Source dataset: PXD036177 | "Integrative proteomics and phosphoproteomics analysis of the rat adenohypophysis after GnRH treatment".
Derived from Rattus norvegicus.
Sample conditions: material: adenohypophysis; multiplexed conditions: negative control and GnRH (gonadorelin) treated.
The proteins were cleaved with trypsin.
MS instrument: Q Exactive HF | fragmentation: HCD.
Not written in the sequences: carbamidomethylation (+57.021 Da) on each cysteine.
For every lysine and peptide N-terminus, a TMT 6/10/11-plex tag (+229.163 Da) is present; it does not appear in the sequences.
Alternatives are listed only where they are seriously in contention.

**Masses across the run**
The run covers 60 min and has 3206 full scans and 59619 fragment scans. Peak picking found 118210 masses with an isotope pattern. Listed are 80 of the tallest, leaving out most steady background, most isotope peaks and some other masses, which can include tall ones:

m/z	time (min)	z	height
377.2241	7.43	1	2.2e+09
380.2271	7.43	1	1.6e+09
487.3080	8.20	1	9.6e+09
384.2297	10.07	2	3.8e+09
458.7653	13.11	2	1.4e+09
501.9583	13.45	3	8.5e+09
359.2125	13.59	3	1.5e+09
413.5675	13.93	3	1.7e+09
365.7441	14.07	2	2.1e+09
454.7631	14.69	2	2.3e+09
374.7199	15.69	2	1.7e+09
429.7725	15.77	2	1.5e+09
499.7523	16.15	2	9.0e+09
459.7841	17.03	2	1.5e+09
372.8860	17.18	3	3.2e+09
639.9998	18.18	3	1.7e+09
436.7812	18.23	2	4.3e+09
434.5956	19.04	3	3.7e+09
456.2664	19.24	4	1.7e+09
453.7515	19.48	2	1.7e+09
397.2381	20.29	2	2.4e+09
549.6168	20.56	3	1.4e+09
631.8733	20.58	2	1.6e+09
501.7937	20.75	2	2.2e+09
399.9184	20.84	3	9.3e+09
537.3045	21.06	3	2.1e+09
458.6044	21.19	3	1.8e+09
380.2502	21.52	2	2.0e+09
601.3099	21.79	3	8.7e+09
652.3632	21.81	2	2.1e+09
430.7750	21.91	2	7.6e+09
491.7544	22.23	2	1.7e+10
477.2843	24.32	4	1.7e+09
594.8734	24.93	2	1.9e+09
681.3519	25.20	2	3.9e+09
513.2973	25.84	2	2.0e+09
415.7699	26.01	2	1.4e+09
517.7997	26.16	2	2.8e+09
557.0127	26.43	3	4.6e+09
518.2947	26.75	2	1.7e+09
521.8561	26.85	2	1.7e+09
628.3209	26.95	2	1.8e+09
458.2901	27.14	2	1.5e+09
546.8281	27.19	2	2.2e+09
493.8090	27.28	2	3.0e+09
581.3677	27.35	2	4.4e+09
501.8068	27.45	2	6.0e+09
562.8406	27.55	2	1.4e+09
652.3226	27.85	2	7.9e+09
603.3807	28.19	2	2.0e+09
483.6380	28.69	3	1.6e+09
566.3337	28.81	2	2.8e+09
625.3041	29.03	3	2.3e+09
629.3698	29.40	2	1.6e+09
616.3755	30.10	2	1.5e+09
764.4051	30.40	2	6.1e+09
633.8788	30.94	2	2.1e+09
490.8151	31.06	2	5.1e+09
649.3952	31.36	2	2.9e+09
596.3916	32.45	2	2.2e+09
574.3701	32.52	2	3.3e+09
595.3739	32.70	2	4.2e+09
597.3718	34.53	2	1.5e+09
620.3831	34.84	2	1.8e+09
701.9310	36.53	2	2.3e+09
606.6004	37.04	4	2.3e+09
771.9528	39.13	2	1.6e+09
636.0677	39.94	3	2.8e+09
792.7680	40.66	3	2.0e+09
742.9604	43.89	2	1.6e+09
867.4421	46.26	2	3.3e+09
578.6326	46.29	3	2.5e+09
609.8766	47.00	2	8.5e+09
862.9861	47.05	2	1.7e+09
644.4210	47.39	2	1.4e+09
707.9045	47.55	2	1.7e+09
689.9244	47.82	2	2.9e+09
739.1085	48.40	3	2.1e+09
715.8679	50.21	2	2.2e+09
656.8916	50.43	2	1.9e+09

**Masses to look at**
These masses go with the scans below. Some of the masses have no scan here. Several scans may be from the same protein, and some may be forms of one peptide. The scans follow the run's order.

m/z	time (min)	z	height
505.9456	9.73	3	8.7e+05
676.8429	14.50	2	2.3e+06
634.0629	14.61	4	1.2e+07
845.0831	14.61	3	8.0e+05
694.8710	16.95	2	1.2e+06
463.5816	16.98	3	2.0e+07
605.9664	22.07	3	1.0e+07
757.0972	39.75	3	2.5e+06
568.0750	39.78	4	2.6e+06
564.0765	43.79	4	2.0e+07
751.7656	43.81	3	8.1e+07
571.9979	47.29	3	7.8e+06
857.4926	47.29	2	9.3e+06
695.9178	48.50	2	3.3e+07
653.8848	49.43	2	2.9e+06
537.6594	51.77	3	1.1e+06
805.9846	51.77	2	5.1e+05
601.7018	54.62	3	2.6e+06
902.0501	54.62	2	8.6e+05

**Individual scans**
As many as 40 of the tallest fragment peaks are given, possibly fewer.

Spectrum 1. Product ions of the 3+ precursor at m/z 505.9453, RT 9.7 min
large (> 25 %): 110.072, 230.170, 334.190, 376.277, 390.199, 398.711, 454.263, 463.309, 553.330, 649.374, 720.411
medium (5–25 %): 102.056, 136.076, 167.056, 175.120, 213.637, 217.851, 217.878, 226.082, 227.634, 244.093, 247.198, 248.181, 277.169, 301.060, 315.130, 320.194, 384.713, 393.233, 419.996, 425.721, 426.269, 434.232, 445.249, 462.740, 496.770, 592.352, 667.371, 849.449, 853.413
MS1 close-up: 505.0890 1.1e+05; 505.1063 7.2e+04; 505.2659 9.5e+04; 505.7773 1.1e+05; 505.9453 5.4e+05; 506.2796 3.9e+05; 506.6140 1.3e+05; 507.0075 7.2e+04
Candidates:
1. SHVNEAGESK (99%)
Source protein: T-complex 11 like 1 (Tcp11l1, A0A8I5ZPS2)
Annotation: [(102.056, "Imm-E"), (110.072, "Imm-H"), (226.082, "int. NE-H2O"), (227.634, "b2 2+"), (230.170, "tag ion"), (244.093, "int. NE"), (277.169, "b3 2+"), (315.130, "int. NEA"), (334.190, "b4 2+"), (376.277, "y1"), (390.199, "b5-NH3 2+"), (398.711, "b5 2+"), (425.721, "b6-NH3 2+"), (426.269, "a2"), (434.232, "b6 2+"), (454.263, "b2"), (462.740, "b7 2+"), (463.309, "y2"), (553.330, "b3"), (592.352, "y3"), (649.374, "y4"), (667.371, "b4"), (720.411, "y5"), (849.449, "y6")]

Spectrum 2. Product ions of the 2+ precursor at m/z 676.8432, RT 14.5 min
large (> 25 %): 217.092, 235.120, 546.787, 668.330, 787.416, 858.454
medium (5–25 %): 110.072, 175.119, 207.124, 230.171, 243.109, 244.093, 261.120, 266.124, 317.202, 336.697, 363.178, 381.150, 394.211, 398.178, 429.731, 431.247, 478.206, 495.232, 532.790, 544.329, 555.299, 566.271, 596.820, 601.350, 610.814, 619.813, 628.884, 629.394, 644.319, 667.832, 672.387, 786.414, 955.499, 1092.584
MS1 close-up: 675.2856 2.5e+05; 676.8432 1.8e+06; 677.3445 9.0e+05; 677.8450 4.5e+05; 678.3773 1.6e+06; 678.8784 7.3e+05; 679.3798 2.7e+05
Candidates:
1. SNLGADAPHQN (99%)
Source protein: Heat shock protein 105 kDa (Hsph1, Q66HA8)
Annotation: [(110.072, "Imm-H"), (207.124, "int. PH-CO"), (230.171, "tag ion"), (235.120, "int. PH"), (243.109, "y2-H2O"), (244.093, "y2-NH3"), (261.120, "y2"), (266.124, "int. HQ"), (317.202, "b1"), (363.178, "int. PHQ"), (381.150, "y3-NH3"), (398.178, "y3"), (431.247, "b2"), (478.206, "y4-NH3"), (495.232, "y4"), (544.329, "b3"), (546.787, "b9 2+"), (566.271, "y5"), (601.350, "b4"), (610.814, "b10 2+"), (667.832, "precursor-H2O 2+"), (668.330, "precursor-NH3 2+"), (672.387, "b5"), (787.416, "b6"), (858.454, "b7"), (955.499, "b8")]

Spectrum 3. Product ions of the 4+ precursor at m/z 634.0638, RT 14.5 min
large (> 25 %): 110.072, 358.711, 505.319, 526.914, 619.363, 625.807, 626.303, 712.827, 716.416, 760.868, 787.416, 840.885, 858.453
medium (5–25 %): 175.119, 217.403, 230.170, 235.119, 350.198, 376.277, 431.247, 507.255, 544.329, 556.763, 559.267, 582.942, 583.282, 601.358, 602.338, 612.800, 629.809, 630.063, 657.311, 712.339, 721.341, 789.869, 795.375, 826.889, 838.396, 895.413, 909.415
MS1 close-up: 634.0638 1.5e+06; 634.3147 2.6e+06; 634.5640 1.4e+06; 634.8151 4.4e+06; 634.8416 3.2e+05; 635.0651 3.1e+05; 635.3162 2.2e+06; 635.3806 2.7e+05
Relative to scan 2, the neutral mass is about 1180.55 Da heavier. Recurring here: that scan's b2, b3, b4, b6 and b7.
Candidates:
1. SNLGADAPHQNGECHPNEK (99%)
Source protein: Heat shock protein 105 kDa (Hsph1, Q66HA8)
Annotation: [(110.072, "Imm-H"), (230.170, "tag ion"), (235.119, "int. PH"), (350.198, "y4-NH3 2+"), (358.711, "y4 2+"), (376.277, "y1"), (431.247, "b2"), (505.319, "y2"), (507.255, "y6 2+"), (526.914, "y11 3+"), (544.329, "b3"), (559.267, "y12 3+"), (582.942, "y13 3+"), (583.282, "y13 3+ iso1"), (601.358, "b4"), (602.338, "y3-NH3"), (619.363, "y3"), (629.809, "precursor-NH3 4+"), (630.063, "precursor-NH3 4+ iso1"), (657.311, "y9 2+"), (712.339, "y10-H2O 2+"), (712.827, "y10-NH3 2+"), (716.416, "y4"), (721.341, "y10 2+"), (760.868, "b13 2+"), (787.416, "b6"), (789.869, "y11 2+"), (838.396, "y12 2+"), (840.885, "b14 2+"), (858.453, "b7"), (909.415, "b15 2+")]

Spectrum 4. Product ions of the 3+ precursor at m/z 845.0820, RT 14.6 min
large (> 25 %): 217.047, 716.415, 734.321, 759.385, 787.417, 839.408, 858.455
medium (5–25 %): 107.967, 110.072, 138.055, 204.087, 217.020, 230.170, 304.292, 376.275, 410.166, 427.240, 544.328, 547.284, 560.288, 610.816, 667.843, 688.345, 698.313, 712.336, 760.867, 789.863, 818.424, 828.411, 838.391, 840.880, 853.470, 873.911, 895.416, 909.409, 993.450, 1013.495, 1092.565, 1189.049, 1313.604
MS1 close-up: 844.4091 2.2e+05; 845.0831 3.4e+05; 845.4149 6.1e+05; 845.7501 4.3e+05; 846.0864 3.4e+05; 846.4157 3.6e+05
Same neutral mass as scan 3, in a different charge state and at about the same time. Recurring here: that scan's b7, b13 2+, b14 2+, b15 2+, y1, y4, y11 2+ and y12 2+.
Candidates:
1. SNLGADAPHQNGECHPNEK (99%)
Source protein: Heat shock protein 105 kDa (Hsph1, Q66HA8)
Annotation: [(110.072, "Imm-H"), (230.170, "tag ion"), (376.275, "y1"), (427.240, "y5 2+"), (544.328, "b3"), (610.816, "b10 2+"), (667.843, "b11 2+"), (712.336, "y10-H2O 2+"), (716.415, "y4"), (760.867, "b13 2+"), (787.417, "b6"), (789.863, "y11 2+"), (838.391, "y12 2+"), (839.408, "precursor-NH3 3+"), (840.880, "b14 2+"), (853.470, "y5"), (858.455, "b7"), (873.911, "y13 2+"), (909.409, "b15 2+"), (1013.495, "y6"), (1092.565, "b9"), (1313.604, "y9")]

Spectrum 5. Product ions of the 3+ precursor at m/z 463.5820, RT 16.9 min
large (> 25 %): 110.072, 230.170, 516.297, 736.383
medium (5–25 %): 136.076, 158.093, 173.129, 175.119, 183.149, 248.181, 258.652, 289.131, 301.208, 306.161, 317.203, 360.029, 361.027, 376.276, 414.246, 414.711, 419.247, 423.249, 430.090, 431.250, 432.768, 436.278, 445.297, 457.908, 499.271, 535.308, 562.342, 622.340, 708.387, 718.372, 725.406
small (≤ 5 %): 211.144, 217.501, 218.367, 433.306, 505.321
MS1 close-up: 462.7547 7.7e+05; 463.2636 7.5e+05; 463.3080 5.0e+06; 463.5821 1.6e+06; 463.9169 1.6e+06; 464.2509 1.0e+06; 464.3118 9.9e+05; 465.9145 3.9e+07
Candidates:
1. AYASNHPIMR (99%)
Source protein: Carboxypeptidase D (Cpd, Q9JHW1)
Annotation: [(110.072, "Imm-H"), (136.076, "Imm-Y"), (158.093, "y1-NH3"), (175.119, "y1"), (183.149, "int. PI-CO"), (211.144, "int. PI"), (230.170, "tag ion"), (258.652, "y4 2+"), (289.131, "y2-NH3"), (301.208, "b1"), (306.161, "y2"), (419.247, "y3"), (436.278, "a2"), (457.908, "precursor-NH3 3+"), (499.271, "y4-NH3"), (516.297, "y4"), (535.308, "b3"), (622.340, "b4"), (708.387, "a5"), (718.372, "b5-H2O"), (736.383, "b5")]

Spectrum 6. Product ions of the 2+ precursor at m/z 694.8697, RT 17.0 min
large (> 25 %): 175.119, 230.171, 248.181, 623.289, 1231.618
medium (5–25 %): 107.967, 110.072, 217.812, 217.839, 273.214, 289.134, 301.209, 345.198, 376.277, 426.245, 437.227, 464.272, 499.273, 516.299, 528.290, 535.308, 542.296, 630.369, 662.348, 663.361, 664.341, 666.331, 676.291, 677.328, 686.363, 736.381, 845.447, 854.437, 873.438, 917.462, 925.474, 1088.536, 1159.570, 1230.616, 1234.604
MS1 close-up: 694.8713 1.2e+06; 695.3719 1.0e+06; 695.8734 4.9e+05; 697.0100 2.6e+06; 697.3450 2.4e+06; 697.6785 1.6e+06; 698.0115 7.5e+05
The same neutral mass as scan 5, in a different charge state and at about the same time. Shared peaks include scan 5's b1, b3, b5, y1 and y4.
Candidates:
1. AYASNHPIMR (99%)
Source protein: Carboxypeptidase D (Cpd, Q9JHW1)
Annotation: [(110.072, "Imm-H"), (175.119, "y1"), (230.171, "tag ion"), (273.214, "a1"), (289.134, "y2-NH3"), (301.209, "b1"), (437.227, "b6 2+"), (464.272, "b2"), (499.273, "y4-NH3"), (516.299, "y4"), (535.308, "b3"), (542.296, "b8 2+"), (686.363, "precursor-NH3 2+"), (736.381, "b5"), (845.447, "a6"), (854.437, "y7"), (873.438, "b6"), (925.474, "y8"), (1088.536, "y9")]

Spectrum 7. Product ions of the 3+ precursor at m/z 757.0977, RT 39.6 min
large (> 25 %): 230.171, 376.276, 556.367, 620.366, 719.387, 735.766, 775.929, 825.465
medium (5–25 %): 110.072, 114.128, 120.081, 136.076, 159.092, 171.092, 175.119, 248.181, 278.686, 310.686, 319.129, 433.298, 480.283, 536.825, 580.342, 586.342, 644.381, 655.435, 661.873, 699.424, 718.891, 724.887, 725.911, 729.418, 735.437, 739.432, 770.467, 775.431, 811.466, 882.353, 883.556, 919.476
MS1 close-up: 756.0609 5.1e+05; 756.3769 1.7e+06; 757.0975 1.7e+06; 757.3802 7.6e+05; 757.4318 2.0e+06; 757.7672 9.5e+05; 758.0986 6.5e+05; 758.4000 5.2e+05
Candidates:
1. EKENLSYDLVPM[+15.9949]K (99%)
Source protein: Heat shock protein 105 kDa (Hsph1, Q66HA8)
Annotation: [(136.076, "Imm-Y"), (230.171, "tag ion"), (278.686, "y3-CH4SO 2+"), (310.686, "y3 2+"), (376.276, "y1"), (480.283, "b4 2+"), (536.825, "b5 2+"), (556.367, "y3-CH4SO"), (580.342, "b6 2+"), (620.366, "y3"), (655.435, "y4-CH4SO"), (661.873, "b7 2+"), (719.387, "b8 2+"), (735.766, "precursor-CH4SO 3+"), (775.929, "b9 2+"), (825.465, "b10 2+")]

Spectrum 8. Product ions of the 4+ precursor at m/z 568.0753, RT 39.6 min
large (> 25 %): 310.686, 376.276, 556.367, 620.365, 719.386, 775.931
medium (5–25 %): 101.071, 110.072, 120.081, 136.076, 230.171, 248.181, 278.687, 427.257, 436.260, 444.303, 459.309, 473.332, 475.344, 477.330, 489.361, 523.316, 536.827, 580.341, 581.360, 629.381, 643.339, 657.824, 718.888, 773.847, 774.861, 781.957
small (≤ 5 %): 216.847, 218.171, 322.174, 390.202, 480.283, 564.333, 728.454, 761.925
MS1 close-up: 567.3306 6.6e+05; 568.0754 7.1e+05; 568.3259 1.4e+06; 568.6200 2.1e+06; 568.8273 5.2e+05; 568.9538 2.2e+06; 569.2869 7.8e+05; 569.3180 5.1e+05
The same neutral mass as scan 7, at another charge and at about the same time. Shared peaks include that scan's b4 2+, b5 2+, b6 2+, b8 2+, b9 2+, y1, y3 and y3 2+.
Candidates:
1. EKENLSYDLVPM[+15.9949]K (99%)
Source protein: Heat shock protein 105 kDa (Hsph1, Q66HA8)
Annotation: [(136.076, "Imm-Y"), (230.171, "tag ion"), (278.687, "y3-CH4SO 2+"), (310.686, "y3 2+"), (376.276, "y1"), (480.283, "b4 2+"), (523.316, "y2"), (536.827, "b5 2+"), (556.367, "y3-CH4SO"), (580.341, "b6 2+"), (620.365, "y3"), (719.386, "b8 2+"), (775.931, "b9 2+")]

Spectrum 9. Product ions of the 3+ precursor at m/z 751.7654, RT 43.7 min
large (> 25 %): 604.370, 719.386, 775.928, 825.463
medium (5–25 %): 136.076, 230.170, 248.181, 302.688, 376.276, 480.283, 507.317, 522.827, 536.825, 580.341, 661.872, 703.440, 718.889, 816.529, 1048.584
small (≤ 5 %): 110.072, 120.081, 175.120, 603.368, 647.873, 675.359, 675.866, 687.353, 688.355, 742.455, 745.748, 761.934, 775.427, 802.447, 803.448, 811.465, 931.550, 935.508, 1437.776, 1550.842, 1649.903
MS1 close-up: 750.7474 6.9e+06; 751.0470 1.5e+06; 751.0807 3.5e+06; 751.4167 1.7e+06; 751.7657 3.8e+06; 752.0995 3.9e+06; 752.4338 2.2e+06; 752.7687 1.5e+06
Against scan 7, this peptide measures about 16.00 Da lighter. Recurring here: scan 7's b4 2+, b5 2+, b6 2+, b7 2+, b8 2+, b9 2+, b10 2+ and y1. Moved by the same mass, divided by the ion's charge: scan 7's y3 to 604.370, y3 2+ to 302.688.
Candidates:
1. EKENLSYDLVPMK (99%)
Source protein: Heat shock protein 105 kDa (Hsph1, Q66HA8)
Annotation: [(136.076, "Imm-Y"), (230.170, "tag ion"), (302.688, "y3 2+"), (376.276, "y1"), (480.283, "b4 2+"), (507.317, "y2"), (536.825, "b5 2+"), (580.341, "b6 2+"), (604.370, "y3"), (647.873, "y9 2+"), (661.872, "b7 2+"), (703.440, "y4"), (719.386, "b8 2+"), (775.928, "b9 2+"), (816.529, "y5"), (825.463, "b10 2+"), (931.550, "y6"), (1437.776, "b8"), (1550.842, "b9")]

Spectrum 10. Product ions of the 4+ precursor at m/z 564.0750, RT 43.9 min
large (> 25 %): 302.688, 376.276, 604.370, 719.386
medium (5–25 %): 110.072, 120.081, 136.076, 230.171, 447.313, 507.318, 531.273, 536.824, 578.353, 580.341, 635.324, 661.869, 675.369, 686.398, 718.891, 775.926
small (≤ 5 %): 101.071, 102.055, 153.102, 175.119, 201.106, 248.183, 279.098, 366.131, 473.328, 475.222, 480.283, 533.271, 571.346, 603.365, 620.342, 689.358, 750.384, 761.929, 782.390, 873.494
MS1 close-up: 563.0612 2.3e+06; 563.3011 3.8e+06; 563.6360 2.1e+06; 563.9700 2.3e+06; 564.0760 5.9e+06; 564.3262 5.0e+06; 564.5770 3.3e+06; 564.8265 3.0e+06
Same neutral mass as scan 9, in a different charge state and at about the same time. Recurring here: that scan's b6 2+, b7 2+, b8 2+, b9 2+, y1, y2, y3 and y3 2+.
Candidates:
1. EKENLSYDLVPMK (99%)
Source protein: Heat shock protein 105 kDa (Hsph1, Q66HA8)
Annotation: [(102.055, "Imm-E"), (136.076, "Imm-Y"), (230.171, "tag ion"), (279.098, "int. YD"), (302.688, "y3 2+"), (366.131, "int. SYD"), (376.276, "y1"), (480.283, "b4 2+"), (507.318, "y2"), (536.824, "b5 2+"), (580.341, "b6 2+"), (604.370, "y3"), (661.869, "b7 2+"), (719.386, "b8 2+"), (775.926, "b9 2+")]

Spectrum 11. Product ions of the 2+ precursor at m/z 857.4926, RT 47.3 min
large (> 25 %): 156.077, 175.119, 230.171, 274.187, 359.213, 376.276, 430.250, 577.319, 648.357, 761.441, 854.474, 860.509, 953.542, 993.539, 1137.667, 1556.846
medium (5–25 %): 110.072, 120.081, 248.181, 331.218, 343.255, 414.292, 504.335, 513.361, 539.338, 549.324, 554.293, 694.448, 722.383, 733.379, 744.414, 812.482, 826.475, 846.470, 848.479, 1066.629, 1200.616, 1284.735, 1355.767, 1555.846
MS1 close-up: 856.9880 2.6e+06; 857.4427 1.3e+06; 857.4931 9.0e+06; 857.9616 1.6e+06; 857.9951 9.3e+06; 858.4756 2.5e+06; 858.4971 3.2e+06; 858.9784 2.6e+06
Candidates:
1. EAFAIVPVSPAEVR (99%)
Source protein: Inositol 1,4,5-trisphosphate-gated calcium channel ITPR1 (Itpr1, P29994)
Annotation: [(120.081, "Imm-F"), (175.119, "y1"), (230.171, "tag ion"), (274.187, "y2"), (331.218, "a1"), (359.213, "b1"), (430.250, "b2"), (549.324, "a3"), (554.293, "y5-NH3"), (577.319, "b3"), (648.357, "b4"), (761.441, "b5"), (848.479, "precursor-H2O 2+"), (854.474, "y8"), (860.509, "b6"), (953.542, "y9"), (1066.629, "y10"), (1137.667, "y11"), (1284.735, "y12"), (1355.767, "y13")]

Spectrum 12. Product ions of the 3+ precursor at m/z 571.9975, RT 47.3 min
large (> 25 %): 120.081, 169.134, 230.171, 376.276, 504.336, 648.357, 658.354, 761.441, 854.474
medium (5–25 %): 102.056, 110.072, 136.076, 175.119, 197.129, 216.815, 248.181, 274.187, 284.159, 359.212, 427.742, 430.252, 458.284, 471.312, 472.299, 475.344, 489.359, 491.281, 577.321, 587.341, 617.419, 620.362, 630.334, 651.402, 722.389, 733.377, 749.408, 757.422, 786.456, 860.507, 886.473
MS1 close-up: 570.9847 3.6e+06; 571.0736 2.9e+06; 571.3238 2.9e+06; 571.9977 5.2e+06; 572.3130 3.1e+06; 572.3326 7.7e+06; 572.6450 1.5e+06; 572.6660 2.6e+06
Same neutral mass as scan 11, at another charge and at about the same time. Recurring here: scan 11's b2, b3, b4, b5, b6, y1, y2 and y8.
Candidates:
1. EAFAIVPVSPAEVR (99%)
Source protein: Inositol 1,4,5-trisphosphate-gated calcium channel ITPR1 (Itpr1, P29994)
Annotation: [(102.056, "Imm-E"), (120.081, "Imm-F"), (169.134, "int. VP-CO"), (175.119, "y1"), (197.129, "int. VP"), (230.171, "tag ion"), (274.187, "y2"), (284.159, "int. PVS"), (359.212, "b1"), (427.742, "y8 2+"), (430.252, "b2"), (577.321, "b3"), (620.362, "a4"), (648.357, "b4"), (658.354, "y6"), (757.422, "y7"), (761.441, "b5"), (854.474, "y8"), (860.507, "b6")]

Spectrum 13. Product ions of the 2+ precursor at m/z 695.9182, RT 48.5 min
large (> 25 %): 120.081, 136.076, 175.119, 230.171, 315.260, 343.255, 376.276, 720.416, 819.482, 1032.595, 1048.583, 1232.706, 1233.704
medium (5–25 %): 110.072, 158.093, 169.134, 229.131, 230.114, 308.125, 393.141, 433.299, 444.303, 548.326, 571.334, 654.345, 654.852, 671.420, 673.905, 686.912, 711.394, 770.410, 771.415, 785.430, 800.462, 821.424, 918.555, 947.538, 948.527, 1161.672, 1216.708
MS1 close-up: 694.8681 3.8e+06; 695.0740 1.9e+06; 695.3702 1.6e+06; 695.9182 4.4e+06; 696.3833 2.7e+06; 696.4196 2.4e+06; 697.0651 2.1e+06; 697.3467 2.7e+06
Candidates:
1. LTFEVVNLAR (99%)
Source protein: Inositol 1,4,5-trisphosphate-gated calcium channel ITPR1 (Itpr1, P29994)
Annotation: [(120.081, "Imm-F"), (158.093, "y1-NH3"), (175.119, "y1"), (229.131, "y2-NH3"), (230.171, "tag ion"), (315.260, "a1"), (343.255, "b1"), (444.303, "b2"), (671.420, "y6"), (686.912, "precursor-H2O 2+"), (720.416, "b4"), (800.462, "y7"), (819.482, "b5"), (918.555, "b6"), (947.538, "y8"), (1032.595, "b7"), (1048.583, "y9"), (1216.708, "b9")]

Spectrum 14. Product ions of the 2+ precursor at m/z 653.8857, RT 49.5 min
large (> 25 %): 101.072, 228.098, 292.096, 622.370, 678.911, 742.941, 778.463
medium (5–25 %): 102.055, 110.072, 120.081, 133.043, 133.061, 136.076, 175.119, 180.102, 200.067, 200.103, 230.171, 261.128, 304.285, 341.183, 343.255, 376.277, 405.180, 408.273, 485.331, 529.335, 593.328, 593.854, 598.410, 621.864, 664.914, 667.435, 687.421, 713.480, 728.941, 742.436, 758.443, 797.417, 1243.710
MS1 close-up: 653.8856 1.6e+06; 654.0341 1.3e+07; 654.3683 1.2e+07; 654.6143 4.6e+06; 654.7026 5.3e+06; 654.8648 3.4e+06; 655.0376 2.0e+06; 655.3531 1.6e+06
Candidates:
1. LLGTVIQYGN (30%)
Source protein: Inositol 1,4,5-trisphosphate-gated calcium channel ITPR1 (Itpr1, P29994), if the peptide is right
Annotation: [(101.072, "Imm-Q"), (133.061, "y1"), (136.076, "Imm-Y"), (230.171, "tag ion"), (343.255, "b1"), (713.480, "b5")]

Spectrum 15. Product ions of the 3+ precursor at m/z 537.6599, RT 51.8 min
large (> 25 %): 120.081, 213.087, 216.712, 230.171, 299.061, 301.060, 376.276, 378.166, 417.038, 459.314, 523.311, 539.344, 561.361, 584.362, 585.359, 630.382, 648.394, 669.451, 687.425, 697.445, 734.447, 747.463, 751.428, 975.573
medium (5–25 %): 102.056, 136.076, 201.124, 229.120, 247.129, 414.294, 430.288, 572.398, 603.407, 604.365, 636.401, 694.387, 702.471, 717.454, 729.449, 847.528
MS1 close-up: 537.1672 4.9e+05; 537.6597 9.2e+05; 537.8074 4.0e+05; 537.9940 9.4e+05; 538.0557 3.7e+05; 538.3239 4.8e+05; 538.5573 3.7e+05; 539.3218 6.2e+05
Candidates:
1. AIFSVLDLM[+15.9949]K (99%)
Source protein: T-complex 11 like 1 (Tcp11l1, A0A8I5ZPS2)
Annotation: [(120.081, "Imm-F"), (201.124, "int. LD-CO"), (229.120, "int. LD"), (230.171, "tag ion"), (376.276, "y1"), (414.294, "b2"), (459.314, "y2-CH4SO"), (523.311, "y2"), (561.361, "b3"), (572.398, "y3-CH4SO"), (630.382, "b4-H2O"), (636.401, "y3"), (648.394, "b4"), (687.425, "y4-CH4SO"), (729.449, "b5-H2O"), (747.463, "b5"), (751.428, "y4"), (975.573, "b7")]

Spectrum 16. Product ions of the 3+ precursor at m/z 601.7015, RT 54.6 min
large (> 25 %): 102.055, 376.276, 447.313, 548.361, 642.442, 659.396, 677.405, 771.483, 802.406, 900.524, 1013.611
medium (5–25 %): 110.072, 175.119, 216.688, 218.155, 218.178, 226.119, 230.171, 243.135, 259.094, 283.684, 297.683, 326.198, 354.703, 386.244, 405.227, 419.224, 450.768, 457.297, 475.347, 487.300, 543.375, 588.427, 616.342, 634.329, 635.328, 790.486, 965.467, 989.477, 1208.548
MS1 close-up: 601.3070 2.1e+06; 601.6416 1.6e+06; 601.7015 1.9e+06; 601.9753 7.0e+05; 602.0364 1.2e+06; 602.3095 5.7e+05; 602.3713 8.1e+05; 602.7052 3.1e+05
Candidates:
1. LVTVEELLETAK (99%)
Source protein: T-complex 11 like 1 (Tcp11l1, A0A8I5ZPS2)
Annotation: [(102.055, "Imm-E"), (230.171, "tag ion"), (243.135, "int. EL"), (259.094, "int. EE"), (376.276, "y1"), (447.313, "y2"), (543.375, "b3"), (548.361, "y3"), (642.442, "b4"), (659.396, "y4-H2O"), (677.405, "y4"), (771.483, "b5"), (790.486, "y5"), (900.524, "b6"), (1013.611, "b7")]
Apparently also in the isolation window: IGGHGGEYGEEALQR [z=3] - y1 175.119, b3 457.297, y4 487.300, y5 616.342, y7 802.406, y8 965.467

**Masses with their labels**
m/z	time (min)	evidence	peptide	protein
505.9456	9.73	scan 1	SHVNEAGESK	Tcp11l1
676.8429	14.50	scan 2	SNLGADAPHQN	Hsph1
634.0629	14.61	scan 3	SNLGADAPHQNGECHPNEK	Hsph1
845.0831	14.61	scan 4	SNLGADAPHQNGECHPNEK	Hsph1
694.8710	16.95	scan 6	AYASNHPIMR	Cpd
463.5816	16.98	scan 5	AYASNHPIMR	Cpd
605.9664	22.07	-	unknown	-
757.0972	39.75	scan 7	EKENLSYDLVPM[+15.9949]K	Hsph1
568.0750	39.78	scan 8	EKENLSYDLVPM[+15.9949]K	Hsph1
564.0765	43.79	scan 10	EKENLSYDLVPMK	Hsph1
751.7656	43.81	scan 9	EKENLSYDLVPMK	Hsph1
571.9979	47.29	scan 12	EAFAIVPVSPAEVR	Itpr1
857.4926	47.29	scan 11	EAFAIVPVSPAEVR	Itpr1
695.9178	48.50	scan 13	LTFEVVNLAR	Itpr1
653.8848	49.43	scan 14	LLGTVIQYGN (only a guess)	Itpr1, if the peptide is right
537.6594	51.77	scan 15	AIFSVLDLM[+15.9949]K	Tcp11l1
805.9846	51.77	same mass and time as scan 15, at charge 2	AIFSVLDLM[+15.9949]K	Tcp11l1
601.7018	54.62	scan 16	LVTVEELLETAK	Tcp11l1
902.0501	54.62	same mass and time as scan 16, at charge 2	LVTVEELLETAK	Tcp11l1

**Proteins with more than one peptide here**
- Scans 1, 15 and 16: 3 peptides of T-complex 11 like 1 (Tcp11l1, A0A8I5ZPS2). These scans cover residues 8-17, 60-71 and 214-223 of its 548 residues.
- Scans 2, 3, 4, 7, 8, 9 and 10: 3 peptides of Heat shock protein 105 kDa (Hsph1, Q66HA8). These scans cover residues 83-95 and 832-850 of its 858 residues.
- Scans 11, 12 and 13: 2 peptides of Inositol 1,4,5-trisphosphate-gated calcium channel ITPR1 (Itpr1, P29994). These scans cover residues 428-441 and 862-871 of its 2750 residues. Scan 14 may belong here too.